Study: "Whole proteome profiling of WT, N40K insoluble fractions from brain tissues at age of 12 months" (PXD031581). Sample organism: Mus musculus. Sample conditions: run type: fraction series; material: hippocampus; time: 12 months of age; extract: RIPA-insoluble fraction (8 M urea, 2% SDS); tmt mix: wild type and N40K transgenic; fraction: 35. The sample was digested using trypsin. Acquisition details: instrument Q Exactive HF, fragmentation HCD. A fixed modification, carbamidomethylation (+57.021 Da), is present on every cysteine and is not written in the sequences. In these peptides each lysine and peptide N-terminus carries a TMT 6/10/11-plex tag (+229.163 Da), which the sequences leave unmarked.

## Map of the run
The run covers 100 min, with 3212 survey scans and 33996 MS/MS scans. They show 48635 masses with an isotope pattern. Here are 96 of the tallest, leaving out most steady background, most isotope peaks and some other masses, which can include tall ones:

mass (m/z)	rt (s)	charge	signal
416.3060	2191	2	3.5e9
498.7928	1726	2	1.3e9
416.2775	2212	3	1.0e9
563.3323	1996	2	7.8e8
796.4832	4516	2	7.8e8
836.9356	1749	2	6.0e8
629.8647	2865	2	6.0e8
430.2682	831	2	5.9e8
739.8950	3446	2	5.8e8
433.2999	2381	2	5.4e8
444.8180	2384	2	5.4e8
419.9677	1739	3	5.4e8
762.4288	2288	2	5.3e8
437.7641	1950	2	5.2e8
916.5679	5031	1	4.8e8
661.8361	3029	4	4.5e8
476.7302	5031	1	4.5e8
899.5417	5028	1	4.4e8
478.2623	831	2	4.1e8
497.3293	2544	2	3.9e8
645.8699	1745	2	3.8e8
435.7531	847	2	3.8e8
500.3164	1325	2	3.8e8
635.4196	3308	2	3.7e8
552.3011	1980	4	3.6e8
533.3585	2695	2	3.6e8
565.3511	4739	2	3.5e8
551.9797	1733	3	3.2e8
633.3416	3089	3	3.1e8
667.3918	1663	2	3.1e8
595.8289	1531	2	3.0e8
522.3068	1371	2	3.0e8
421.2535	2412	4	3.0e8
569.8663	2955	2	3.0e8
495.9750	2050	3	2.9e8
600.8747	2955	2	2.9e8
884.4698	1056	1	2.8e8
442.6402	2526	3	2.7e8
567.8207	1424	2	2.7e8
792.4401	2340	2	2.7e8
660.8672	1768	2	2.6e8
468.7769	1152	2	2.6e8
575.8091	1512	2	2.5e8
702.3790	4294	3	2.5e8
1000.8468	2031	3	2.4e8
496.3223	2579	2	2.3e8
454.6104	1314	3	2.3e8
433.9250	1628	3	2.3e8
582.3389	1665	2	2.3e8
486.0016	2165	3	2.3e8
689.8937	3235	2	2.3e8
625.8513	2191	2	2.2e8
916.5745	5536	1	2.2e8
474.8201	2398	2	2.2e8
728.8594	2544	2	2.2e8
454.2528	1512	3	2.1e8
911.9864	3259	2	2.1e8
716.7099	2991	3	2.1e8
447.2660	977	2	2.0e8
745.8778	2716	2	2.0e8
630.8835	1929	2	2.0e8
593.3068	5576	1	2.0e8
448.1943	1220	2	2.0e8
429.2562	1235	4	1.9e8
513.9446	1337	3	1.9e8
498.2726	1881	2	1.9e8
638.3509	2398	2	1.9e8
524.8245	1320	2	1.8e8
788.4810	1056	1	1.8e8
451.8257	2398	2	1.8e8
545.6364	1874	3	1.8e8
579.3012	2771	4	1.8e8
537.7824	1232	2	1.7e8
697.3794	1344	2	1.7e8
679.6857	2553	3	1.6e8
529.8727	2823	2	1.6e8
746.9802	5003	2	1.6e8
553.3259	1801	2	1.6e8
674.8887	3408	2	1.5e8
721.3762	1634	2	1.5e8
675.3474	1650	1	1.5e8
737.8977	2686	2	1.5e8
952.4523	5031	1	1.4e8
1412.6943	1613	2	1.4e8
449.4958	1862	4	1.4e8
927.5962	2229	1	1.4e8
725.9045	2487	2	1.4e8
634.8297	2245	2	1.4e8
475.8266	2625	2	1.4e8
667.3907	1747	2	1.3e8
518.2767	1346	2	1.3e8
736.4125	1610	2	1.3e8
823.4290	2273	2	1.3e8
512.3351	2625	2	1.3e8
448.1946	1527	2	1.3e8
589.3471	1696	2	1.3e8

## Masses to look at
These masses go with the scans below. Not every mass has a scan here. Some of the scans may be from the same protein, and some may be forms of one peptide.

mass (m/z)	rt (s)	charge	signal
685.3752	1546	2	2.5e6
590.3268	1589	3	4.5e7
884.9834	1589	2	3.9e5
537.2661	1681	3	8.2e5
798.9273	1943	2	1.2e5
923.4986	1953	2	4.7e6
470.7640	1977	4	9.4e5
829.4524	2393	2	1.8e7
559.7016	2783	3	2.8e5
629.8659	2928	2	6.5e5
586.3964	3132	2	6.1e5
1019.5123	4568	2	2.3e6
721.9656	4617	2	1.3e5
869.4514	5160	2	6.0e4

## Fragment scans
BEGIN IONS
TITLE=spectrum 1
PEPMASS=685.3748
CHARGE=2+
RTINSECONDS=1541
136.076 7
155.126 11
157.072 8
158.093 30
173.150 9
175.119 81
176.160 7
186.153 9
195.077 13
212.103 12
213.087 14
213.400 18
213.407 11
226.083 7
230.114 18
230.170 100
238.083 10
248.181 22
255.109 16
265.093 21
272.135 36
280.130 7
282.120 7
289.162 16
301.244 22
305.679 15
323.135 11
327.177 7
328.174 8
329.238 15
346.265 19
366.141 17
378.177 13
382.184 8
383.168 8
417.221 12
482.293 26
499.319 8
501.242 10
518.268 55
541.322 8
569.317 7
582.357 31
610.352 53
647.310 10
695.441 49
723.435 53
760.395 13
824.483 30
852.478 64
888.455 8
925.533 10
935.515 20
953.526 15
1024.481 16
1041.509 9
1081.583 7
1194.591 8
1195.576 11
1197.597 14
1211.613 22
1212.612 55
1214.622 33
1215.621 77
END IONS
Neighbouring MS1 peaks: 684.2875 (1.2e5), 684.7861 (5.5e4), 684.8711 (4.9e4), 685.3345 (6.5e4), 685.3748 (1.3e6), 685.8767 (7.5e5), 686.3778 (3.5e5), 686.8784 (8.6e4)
Assignments: 175.119 is y1 +R; 289.162 is y2 +N; 417.221 is y3 +Q; 518.268 is y4 +T; 647.310 is y5 +E; 760.395 is y6 +L; 888.455 is y7 +Q; 1041.509 is y8 +H(+15.99); 329.238 is b1 +V; 482.293 is b2 +H(+15.99); 610.352 is b3 +Q; 723.435 is b4 +L; 852.478 is b5 +E; 953.526 is b6 +T; 1081.583 is b7 +Q; 158.093 is y1-17; 272.135 is y2-17; 501.242 is y4-17; 1024.481 is y8-17; 935.515 is b6-18; 301.244 is a1; 582.357 is a3; 695.441 is a4; 824.483 is a5; 925.533 is a6; 212.103 is internal TQ-18; 230.114 is internal TQ; 282.120 is internal H(+15.99)Q; 230.170 is intact tag
Suggested sequence: VH(+15.99)QLETQNR
Certainty: fairly high
Close rivals: nothing close
Protein: Alpha-internexin (Ina, P46660)

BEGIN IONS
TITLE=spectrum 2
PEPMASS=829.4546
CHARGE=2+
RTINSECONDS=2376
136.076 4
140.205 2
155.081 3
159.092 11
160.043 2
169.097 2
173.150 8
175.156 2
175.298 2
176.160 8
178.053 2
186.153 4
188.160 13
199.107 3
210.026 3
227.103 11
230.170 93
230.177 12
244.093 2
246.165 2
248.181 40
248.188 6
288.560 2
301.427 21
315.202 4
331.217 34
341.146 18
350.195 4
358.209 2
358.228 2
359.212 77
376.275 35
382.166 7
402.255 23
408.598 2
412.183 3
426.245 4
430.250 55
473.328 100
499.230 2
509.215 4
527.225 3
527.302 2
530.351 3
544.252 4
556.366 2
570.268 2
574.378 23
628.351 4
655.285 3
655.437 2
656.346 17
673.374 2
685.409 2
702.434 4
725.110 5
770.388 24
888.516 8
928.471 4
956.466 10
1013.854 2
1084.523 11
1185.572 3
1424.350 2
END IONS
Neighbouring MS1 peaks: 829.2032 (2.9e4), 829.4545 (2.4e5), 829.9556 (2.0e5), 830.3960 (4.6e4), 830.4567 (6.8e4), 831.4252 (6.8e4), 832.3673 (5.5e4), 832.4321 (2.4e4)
Assignments: 376.275 is y1 +K; 473.328 is y2 +P; 574.378 is y3 +T; 702.434 is y4 +Q; 888.516 is y5 +W; 359.212 is b1 +E; 430.250 is b2 +A; 527.302 is b3 +P; 656.346 is b4 +E; 770.388 is b5 +N; 956.466 is b6 +W; 1084.523 is b7 +Q; 1185.572 is b8 +T; 556.366 is y3-18; 685.409 is y4-17; 331.217 is a1; 402.255 is a2; 628.351 is a4; 928.471 is a6; 169.097 is internal AP; 199.107 is internal TP; 227.103 is internal PE; 244.093 is internal EN; 341.146 is internal PEN; 412.183 is internal APEN; 527.225 is internal PENW; 655.285 is internal PENWQ; 159.092 is immonium W; 230.170 is intact tag
Suggested sequence: EAPENWQTPK
Certainty: high
Close rivals: nothing close
Protein: Small ribosomal subunit protein mS38 (Aurkaip1, Q9DCJ7)

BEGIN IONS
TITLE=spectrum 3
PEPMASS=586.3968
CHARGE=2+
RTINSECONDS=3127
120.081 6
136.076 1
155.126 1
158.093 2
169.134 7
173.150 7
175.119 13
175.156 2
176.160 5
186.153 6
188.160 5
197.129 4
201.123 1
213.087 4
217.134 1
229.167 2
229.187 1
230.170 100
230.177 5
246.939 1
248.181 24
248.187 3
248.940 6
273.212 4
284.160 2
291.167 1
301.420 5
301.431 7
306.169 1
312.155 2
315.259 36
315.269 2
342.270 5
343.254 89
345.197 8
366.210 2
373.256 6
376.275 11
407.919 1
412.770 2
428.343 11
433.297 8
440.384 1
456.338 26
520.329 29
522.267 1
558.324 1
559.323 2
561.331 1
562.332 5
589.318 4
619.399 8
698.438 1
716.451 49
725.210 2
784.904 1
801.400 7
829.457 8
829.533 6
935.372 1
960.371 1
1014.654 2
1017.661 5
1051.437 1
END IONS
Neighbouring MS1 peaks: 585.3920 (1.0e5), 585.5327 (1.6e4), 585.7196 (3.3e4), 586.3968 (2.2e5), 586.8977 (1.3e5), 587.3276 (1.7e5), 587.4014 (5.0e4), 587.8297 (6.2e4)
Assignments: 376.275 is y1 +K; 433.297 is y2 +G; 520.329 is y3 +S; 619.399 is y4 +V; 716.451 is y5 +P; 829.533 is y6 +I; 343.254 is b1 +L; 456.338 is b2 +I; 698.438 is y5-18; 315.259 is a1; 428.343 is a2; 169.134 is internal PV-28; 197.129 is internal PV; 284.160 is internal PVS; 230.170 is intact tag
Suggested sequence: LIPVSGK
Certainty: high
Close rivals: nothing close
Protein: Leucine zipper putative tumor suppressor 2 (Lzts2, Q91YU6)
Likely co-fragmented peptide: DPFPDVVR (2+, m/z 587.33): 175.119 is y1; 373.256 is y3; 589.318 is b3; 801.400 is b5; 829.457 is y7

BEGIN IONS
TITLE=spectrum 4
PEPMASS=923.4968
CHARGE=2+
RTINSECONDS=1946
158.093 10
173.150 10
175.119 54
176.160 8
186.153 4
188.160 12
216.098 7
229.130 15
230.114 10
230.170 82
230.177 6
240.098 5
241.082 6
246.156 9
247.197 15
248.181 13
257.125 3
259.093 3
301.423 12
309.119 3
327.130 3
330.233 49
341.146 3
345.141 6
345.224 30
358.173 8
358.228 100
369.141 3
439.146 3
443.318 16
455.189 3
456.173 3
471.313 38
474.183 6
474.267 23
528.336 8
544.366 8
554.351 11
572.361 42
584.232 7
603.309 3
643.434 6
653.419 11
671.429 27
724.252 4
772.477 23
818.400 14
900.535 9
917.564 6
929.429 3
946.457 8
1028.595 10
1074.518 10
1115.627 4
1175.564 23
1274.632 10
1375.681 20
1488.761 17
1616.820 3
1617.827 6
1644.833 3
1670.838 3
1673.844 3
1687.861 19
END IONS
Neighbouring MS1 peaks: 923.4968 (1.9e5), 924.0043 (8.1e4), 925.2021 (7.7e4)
Assignments: 175.119 is y1 +R; 246.156 is y2 +A; 345.224 is y3 +V; 474.267 is y4 +E; 603.309 is y5 +E; 818.400 is y7 +SQ; 946.457 is y8 +Q; 1074.518 is y9 +Q; 1175.564 is y10 +T; 1274.632 is y11 +V; 1375.681 is y12 +T; 1488.761 is y13 +L; 358.228 is b1 +Q; 471.313 is b2 +L; 572.361 is b3 +T; 671.429 is b4 +V; 772.477 is b5 +T; 900.535 is b6 +Q; 1028.595 is b7 +Q; 1115.627 is b8 +S; 158.093 is y1-17; 229.130 is y2-17; 929.429 is y8-17; 554.351 is b3-18; 653.419 is b4-18; 330.233 is a1; 443.318 is a2; 544.366 is a3; 643.434 is a4; 216.098 is internal QS; 230.114 is internal TQ; 241.082 is internal EE-18; 257.125 is internal QQ; 259.093 is internal EE; 327.130 is internal SQE-18; 345.141 is internal SQE; 358.173 is internal TQQ; 474.183 is internal SQEE; 230.170 is intact tag
Suggested sequence: QLTVTQQSQEEVAR
Certainty: high
Close rivals: nothing close
Protein: Huntingtin-interacting protein 1-related protein (Hip1r, Q9JKY5)

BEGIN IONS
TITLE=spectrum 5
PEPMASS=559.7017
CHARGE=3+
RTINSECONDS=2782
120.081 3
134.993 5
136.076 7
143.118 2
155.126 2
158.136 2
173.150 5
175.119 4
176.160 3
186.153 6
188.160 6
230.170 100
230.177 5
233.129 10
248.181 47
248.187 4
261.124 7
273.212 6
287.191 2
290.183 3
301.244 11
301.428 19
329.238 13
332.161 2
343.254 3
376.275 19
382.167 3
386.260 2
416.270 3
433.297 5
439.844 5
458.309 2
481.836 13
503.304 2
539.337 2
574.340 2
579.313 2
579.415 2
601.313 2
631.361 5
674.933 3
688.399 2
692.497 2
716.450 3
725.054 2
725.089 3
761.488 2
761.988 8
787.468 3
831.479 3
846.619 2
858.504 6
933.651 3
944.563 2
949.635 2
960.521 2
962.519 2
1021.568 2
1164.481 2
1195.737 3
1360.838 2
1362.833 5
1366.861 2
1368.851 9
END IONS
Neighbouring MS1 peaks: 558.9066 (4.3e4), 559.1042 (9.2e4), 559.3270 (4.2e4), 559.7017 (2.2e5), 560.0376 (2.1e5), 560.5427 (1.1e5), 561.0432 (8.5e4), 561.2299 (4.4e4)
Assignments: 376.275 is y1 +K; 846.619 is y3 +LK; 933.651 is y4 +S; 674.933 is y9^2+; 329.238 is b1 +V; 416.270 is b2 +S; 503.304 is b3 +S; 574.340 is b4 +A; 631.361 is b5 +G; 831.479 is b7 +LS; 944.563 is b8 +L; 301.244 is a1; 230.170 is intact tag
Suggested sequence: VSSAGLSLKK
Certainty: high
Close rivals: nothing close
Protein: Alpha-internexin (Ina, P46660)

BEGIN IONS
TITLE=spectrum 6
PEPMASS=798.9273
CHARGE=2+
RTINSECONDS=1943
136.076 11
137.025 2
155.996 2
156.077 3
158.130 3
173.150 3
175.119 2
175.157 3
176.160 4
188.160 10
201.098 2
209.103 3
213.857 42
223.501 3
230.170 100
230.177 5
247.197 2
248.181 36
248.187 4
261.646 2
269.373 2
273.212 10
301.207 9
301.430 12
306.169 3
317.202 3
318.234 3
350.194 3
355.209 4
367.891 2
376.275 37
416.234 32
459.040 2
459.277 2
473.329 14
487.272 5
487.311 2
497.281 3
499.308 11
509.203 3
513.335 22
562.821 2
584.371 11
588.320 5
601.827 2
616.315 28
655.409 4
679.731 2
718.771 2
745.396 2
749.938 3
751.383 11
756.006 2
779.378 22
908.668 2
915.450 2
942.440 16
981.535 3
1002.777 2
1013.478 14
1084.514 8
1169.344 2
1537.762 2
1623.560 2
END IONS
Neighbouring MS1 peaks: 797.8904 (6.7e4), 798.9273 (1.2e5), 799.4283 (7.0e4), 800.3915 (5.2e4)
Assignments: 376.275 is y1 +K; 513.335 is y2 +H; 584.371 is y3 +A; 655.409 is y4 +A; 981.535 is y6 +YY; 301.207 is b1 +A; 416.234 is b2 +D; 487.272 is b3 +A; 616.315 is b4 +E; 779.378 is b5 +Y; 942.440 is b6 +Y; 1013.478 is b7 +A; 1084.514 is b8 +A; 273.212 is a1; 459.277 is a3; 588.320 is a4; 751.383 is a5; 209.103 is internal AH; 136.076 is immonium Y; 230.170 is intact tag
Suggested sequence: ADAEYYAAHK
Certainty: high
Close rivals: nothing close
Protein: Erlin-1 (Erlin1, Q91X78)

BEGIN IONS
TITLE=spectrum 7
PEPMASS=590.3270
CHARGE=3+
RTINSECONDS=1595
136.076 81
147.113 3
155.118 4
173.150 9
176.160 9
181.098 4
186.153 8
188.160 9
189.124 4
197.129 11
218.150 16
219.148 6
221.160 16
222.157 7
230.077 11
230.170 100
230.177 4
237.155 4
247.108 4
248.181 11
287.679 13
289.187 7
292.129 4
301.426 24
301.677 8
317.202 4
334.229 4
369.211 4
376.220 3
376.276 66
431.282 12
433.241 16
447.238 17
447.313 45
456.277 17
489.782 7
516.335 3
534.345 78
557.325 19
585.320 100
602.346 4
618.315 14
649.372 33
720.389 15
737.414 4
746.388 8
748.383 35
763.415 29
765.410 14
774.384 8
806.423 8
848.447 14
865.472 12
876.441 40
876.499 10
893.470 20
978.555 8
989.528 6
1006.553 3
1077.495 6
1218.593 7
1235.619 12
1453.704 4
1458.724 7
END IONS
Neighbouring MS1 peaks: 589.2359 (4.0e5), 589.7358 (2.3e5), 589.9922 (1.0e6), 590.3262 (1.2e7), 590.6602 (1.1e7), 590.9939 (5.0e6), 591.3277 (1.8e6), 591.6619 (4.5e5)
Assignments: 376.276 is y1 +K; 447.313 is y2 +A; 534.345 is y3 +S; 649.372 is y4 +D; 763.415 is y5 +N; 876.499 is y6 +L; 317.202 is b1 +S; 237.155 is b2^2+ +R; 602.346 is b3 +E; 301.677 is b3^2+; 765.410 is b4 +Y; 893.470 is b5 +Q; 447.238 is b5^2+; 1006.553 is b6 +L; 1235.619 is b8 +ND; 618.315 is b8^2+; 516.335 is y3-18; 746.388 is y5-17; 456.277 is b2-17; 585.320 is b3-17; 748.383 is b4-17; 876.441 is b5-17; 989.528 is b6-17; 1218.593 is b8-17; 737.414 is a4; 865.472 is a5; 978.555 is a6; 230.077 is internal ND; 292.129 is internal YQ; 136.076 is immonium Y; 230.170 is intact tag
Suggested sequence: SREYQLNDSAK
Certainty: high
Close rivals: nothing close
Protein: Guanine nucleotide-binding protein G(o) subunit alpha (Gnao1, P18872)

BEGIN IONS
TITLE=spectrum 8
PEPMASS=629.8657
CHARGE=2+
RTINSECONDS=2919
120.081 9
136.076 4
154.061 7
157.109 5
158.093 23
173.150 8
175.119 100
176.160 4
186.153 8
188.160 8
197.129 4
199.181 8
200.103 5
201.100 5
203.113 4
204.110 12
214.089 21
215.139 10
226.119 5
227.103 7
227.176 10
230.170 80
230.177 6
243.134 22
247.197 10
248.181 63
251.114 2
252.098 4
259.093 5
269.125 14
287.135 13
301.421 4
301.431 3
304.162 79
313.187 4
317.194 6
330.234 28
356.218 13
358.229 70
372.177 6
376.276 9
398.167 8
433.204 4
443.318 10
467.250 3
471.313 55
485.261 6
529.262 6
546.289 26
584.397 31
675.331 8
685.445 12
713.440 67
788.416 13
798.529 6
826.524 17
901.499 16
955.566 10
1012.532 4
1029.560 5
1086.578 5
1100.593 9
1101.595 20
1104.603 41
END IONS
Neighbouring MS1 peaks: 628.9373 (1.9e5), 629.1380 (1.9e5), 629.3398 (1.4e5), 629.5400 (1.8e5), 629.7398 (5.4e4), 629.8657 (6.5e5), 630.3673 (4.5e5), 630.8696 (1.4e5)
Assignments: 175.119 is y1 +R; 304.162 is y2 +E; 433.204 is y3 +E; 546.289 is y4 +L; 675.331 is y5 +E; 788.416 is y6 +L; 901.499 is y7 +I; 358.229 is b1 +Q; 471.313 is b2 +I; 584.397 is b3 +L; 713.440 is b4 +E; 826.524 is b5 +L; 955.566 is b6 +E; 157.109 is y1-18; 158.093 is y1-17; 287.135 is y2-17; 529.262 is y4-17; 330.234 is a1; 443.318 is a2; 685.445 is a4; 798.529 is a5; 199.181 is internal IL-28; 215.139 is internal LE-28; 227.176 is internal IL; 243.134 is internal LE; 259.093 is internal EE; 356.218 is internal ILE; 372.177 is internal ELE; 485.261 is internal LELE; 230.170 is intact tag
Suggested sequence: QILELEER
Certainty: high
Close rivals: nothing close
Protein: Alpha-internexin (Ina, P46660)

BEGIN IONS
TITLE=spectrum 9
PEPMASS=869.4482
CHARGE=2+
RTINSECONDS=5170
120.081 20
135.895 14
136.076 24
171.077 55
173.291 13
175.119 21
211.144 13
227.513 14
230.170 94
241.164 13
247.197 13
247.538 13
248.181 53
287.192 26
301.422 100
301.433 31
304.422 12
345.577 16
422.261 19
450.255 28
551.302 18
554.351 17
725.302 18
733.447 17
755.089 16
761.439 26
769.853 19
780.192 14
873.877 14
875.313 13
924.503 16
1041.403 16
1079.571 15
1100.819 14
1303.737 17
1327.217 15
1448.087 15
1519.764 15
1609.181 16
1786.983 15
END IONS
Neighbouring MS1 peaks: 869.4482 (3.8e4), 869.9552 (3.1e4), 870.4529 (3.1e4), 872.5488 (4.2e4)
Assignments: 175.119 is y1 +R; 287.192 is b1 +G; 450.255 is b2 +Y; 551.302 is b3 +T; 761.439 is b5 +PI; 924.503 is b6 +Y; 422.261 is a2; 733.447 is a5; 120.081 is immonium F; 136.076 is immonium Y; 230.170 is intact tag
Suggested sequence: GYTPIYTPFFM(+15.99)R
Certainty: high
Close rivals: nothing close
Protein: Serine--tRNA ligase, cytoplasmic (Sars1, P26638)

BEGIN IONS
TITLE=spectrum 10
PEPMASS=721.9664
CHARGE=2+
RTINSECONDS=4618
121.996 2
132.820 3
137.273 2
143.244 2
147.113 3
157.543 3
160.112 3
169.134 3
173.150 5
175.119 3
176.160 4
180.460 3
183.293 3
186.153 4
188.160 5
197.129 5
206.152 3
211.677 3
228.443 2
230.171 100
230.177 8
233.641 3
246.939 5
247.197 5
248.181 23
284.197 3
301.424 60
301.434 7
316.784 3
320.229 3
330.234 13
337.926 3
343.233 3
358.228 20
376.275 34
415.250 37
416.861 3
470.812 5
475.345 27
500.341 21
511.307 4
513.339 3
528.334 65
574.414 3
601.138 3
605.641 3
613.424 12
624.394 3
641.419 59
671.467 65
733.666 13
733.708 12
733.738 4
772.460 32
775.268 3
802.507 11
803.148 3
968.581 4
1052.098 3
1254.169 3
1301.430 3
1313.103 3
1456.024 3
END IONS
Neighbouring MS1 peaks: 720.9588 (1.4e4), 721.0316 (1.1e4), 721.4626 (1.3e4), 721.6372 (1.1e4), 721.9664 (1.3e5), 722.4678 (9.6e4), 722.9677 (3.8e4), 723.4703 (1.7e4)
Assignments: 376.275 is y1 +K; 475.345 is y2 +V; 574.414 is y3 +V; 671.467 is y4 +P; 802.507 is y5 +M; 358.228 is b1 +Q; 415.250 is b2 +G; 528.334 is b3 +L; 641.419 is b4 +L; 772.460 is b5 +M; 968.581 is b7 +PV; 511.307 is b3-17; 624.394 is b4-17; 330.234 is a1; 500.341 is a3; 613.424 is a4; 169.134 is internal PV-28; 197.129 is internal PV; 284.197 is internal GLL; 230.171 is intact tag
Suggested sequence: QGLLMPVVK
Certainty: high
Close rivals: nothing close
Protein: DNA polymerase delta catalytic subunit (Pold1, P52431)

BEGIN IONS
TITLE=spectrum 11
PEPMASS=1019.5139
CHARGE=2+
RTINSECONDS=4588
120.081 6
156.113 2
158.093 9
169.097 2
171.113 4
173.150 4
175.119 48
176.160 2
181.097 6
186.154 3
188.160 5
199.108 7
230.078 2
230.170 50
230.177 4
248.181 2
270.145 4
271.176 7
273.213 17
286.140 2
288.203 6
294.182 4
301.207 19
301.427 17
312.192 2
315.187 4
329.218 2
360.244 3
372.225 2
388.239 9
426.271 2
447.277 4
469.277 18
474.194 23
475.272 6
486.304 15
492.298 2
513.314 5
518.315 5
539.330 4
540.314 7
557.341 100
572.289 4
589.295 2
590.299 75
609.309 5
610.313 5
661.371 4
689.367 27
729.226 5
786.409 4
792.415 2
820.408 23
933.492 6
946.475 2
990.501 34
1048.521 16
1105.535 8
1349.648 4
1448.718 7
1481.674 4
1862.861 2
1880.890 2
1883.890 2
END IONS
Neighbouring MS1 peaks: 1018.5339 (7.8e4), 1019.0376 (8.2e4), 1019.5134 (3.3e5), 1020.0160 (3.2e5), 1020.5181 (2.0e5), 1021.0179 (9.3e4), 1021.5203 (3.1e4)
Assignments: 175.119 is y1 +R; 288.203 is y2 +L; 486.304 is y4 +PT; 557.341 is y5 +A; 786.409 is y8 +GGD; 990.501 is y10 +GF; 1349.648 is y13 +MLN(+0.98); 1448.718 is y14 +V; 301.207 is b1 +A; 388.239 is b2 +S; 475.272 is b3 +S; 590.299 is b4 +D; 689.367 is b5 +V; 820.408 is b6 +M; 933.492 is b7 +L; 1048.521 is b8 +N(+0.98); 1105.535 is b9 +G; 1481.674 is b13; 158.093 is y1-17; 271.176 is y2-17; 372.225 is y3-17; 469.277 is y4-17; 539.330 is y5-18; 540.314 is y5-17; 572.289 is b4-18; 273.213 is a1; 360.244 is a2; 447.277 is a3; 661.371 is a5; 792.415 is a6; 169.097 is internal AP; 171.113 is internal PT-28; 181.097 is internal PT-18; 199.108 is internal PT; 230.078 is internal GGD; 270.145 is internal APT; 286.140 is internal LN(+0.98)G; 294.182 is internal PTL-18; 312.192 is internal PTL; 120.081 is immonium F; 230.170 is intact tag
Suggested sequence: ASSDVMLN(+0.98)GFGGDAPTLR
Certainty: high
Close rivals: nothing close
Protein: Ankyrin-2 (Ank2, Q8C8R3)

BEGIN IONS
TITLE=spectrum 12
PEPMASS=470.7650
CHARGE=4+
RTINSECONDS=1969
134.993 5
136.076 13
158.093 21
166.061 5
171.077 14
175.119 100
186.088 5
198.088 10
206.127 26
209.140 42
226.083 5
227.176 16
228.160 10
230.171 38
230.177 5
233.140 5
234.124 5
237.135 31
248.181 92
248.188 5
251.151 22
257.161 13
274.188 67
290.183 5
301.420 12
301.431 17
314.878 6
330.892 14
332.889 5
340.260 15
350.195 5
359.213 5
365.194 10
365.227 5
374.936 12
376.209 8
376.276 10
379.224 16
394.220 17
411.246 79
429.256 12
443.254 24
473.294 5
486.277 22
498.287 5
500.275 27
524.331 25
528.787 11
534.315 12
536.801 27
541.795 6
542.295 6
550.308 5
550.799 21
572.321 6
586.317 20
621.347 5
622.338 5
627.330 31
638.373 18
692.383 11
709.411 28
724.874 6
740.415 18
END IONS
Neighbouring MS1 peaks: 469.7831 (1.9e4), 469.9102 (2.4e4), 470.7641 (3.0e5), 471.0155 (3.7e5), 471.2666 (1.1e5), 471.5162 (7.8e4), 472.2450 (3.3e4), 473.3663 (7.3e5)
Assignments: 175.119 is y1 +R; 274.188 is y2 +V; 411.246 is y3 +H; 206.127 is y3^2+; 524.331 is y4 +L; 638.373 is y5 +N; 709.411 is y6 +A; 359.213 is b1 +E; 379.224 is b4^2+ +REL; 443.254 is b5^2+ +Q; 500.275 is b6^2+ +N; 550.799 is b7^2+ +T; 586.317 is b8^2+ +A; 158.093 is y1-17; 257.161 is y2-17; 394.220 is y3-17; 621.347 is y5-17; 692.383 is y6-17; 498.287 is b2-17; 627.330 is b3-17; 740.415 is b4-17; 541.795 is b7-18^2+; 186.088 is internal AN; 209.140 is internal HV-28; 237.135 is internal HV; 251.151 is internal LH; 365.194 is internal NLH; 230.171 is intact tag; 542.295 is b7-18^2+ 13C
Suggested sequence: ERELQNTAANLHVR
Certainty: high
Close rivals: nothing close
Protein: Secretory carrier-associated membrane protein 2 (Scamp2, Q9ERN0)

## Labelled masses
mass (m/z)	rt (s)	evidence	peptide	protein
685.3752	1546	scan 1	VH(+15.99)QLETQNR	Ina
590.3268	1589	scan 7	SREYQLNDSAK	Gnao1
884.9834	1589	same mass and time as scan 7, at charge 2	SREYQLNDSAK	Gnao1
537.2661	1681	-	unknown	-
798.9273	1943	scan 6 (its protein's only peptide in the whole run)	ADAEYYAAHK	Erlin1 (rests on one peptide)
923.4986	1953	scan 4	QLTVTQQSQEEVAR	Hip1r
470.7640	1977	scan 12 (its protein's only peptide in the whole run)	ERELQNTAANLHVR	Scamp2 (rests on one peptide)
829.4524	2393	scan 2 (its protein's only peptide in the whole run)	EAPENWQTPK	Aurkaip1 (rests on one peptide)
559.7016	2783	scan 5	VSSAGLSLKK	Ina
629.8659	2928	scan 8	QILELEER	Ina
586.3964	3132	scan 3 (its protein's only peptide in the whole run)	LIPVSGK	Lzts2 (rests on one peptide)
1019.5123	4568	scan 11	ASSDVMLN(+0.98)GFGGDAPTLR	Ank2
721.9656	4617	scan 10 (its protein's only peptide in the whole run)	QGLLMPVVK	Pold1 (rests on one peptide)
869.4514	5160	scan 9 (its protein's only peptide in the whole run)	GYTPIYTPFFM(+15.99)R	Sars1 (rests on one peptide)

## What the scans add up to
- Scans 1, 5 and 8: 3 peptides of Alpha-internexin (Ina, P46660). These scans cover residues 112-120, 339-346 and 439-448 of its 501 residues.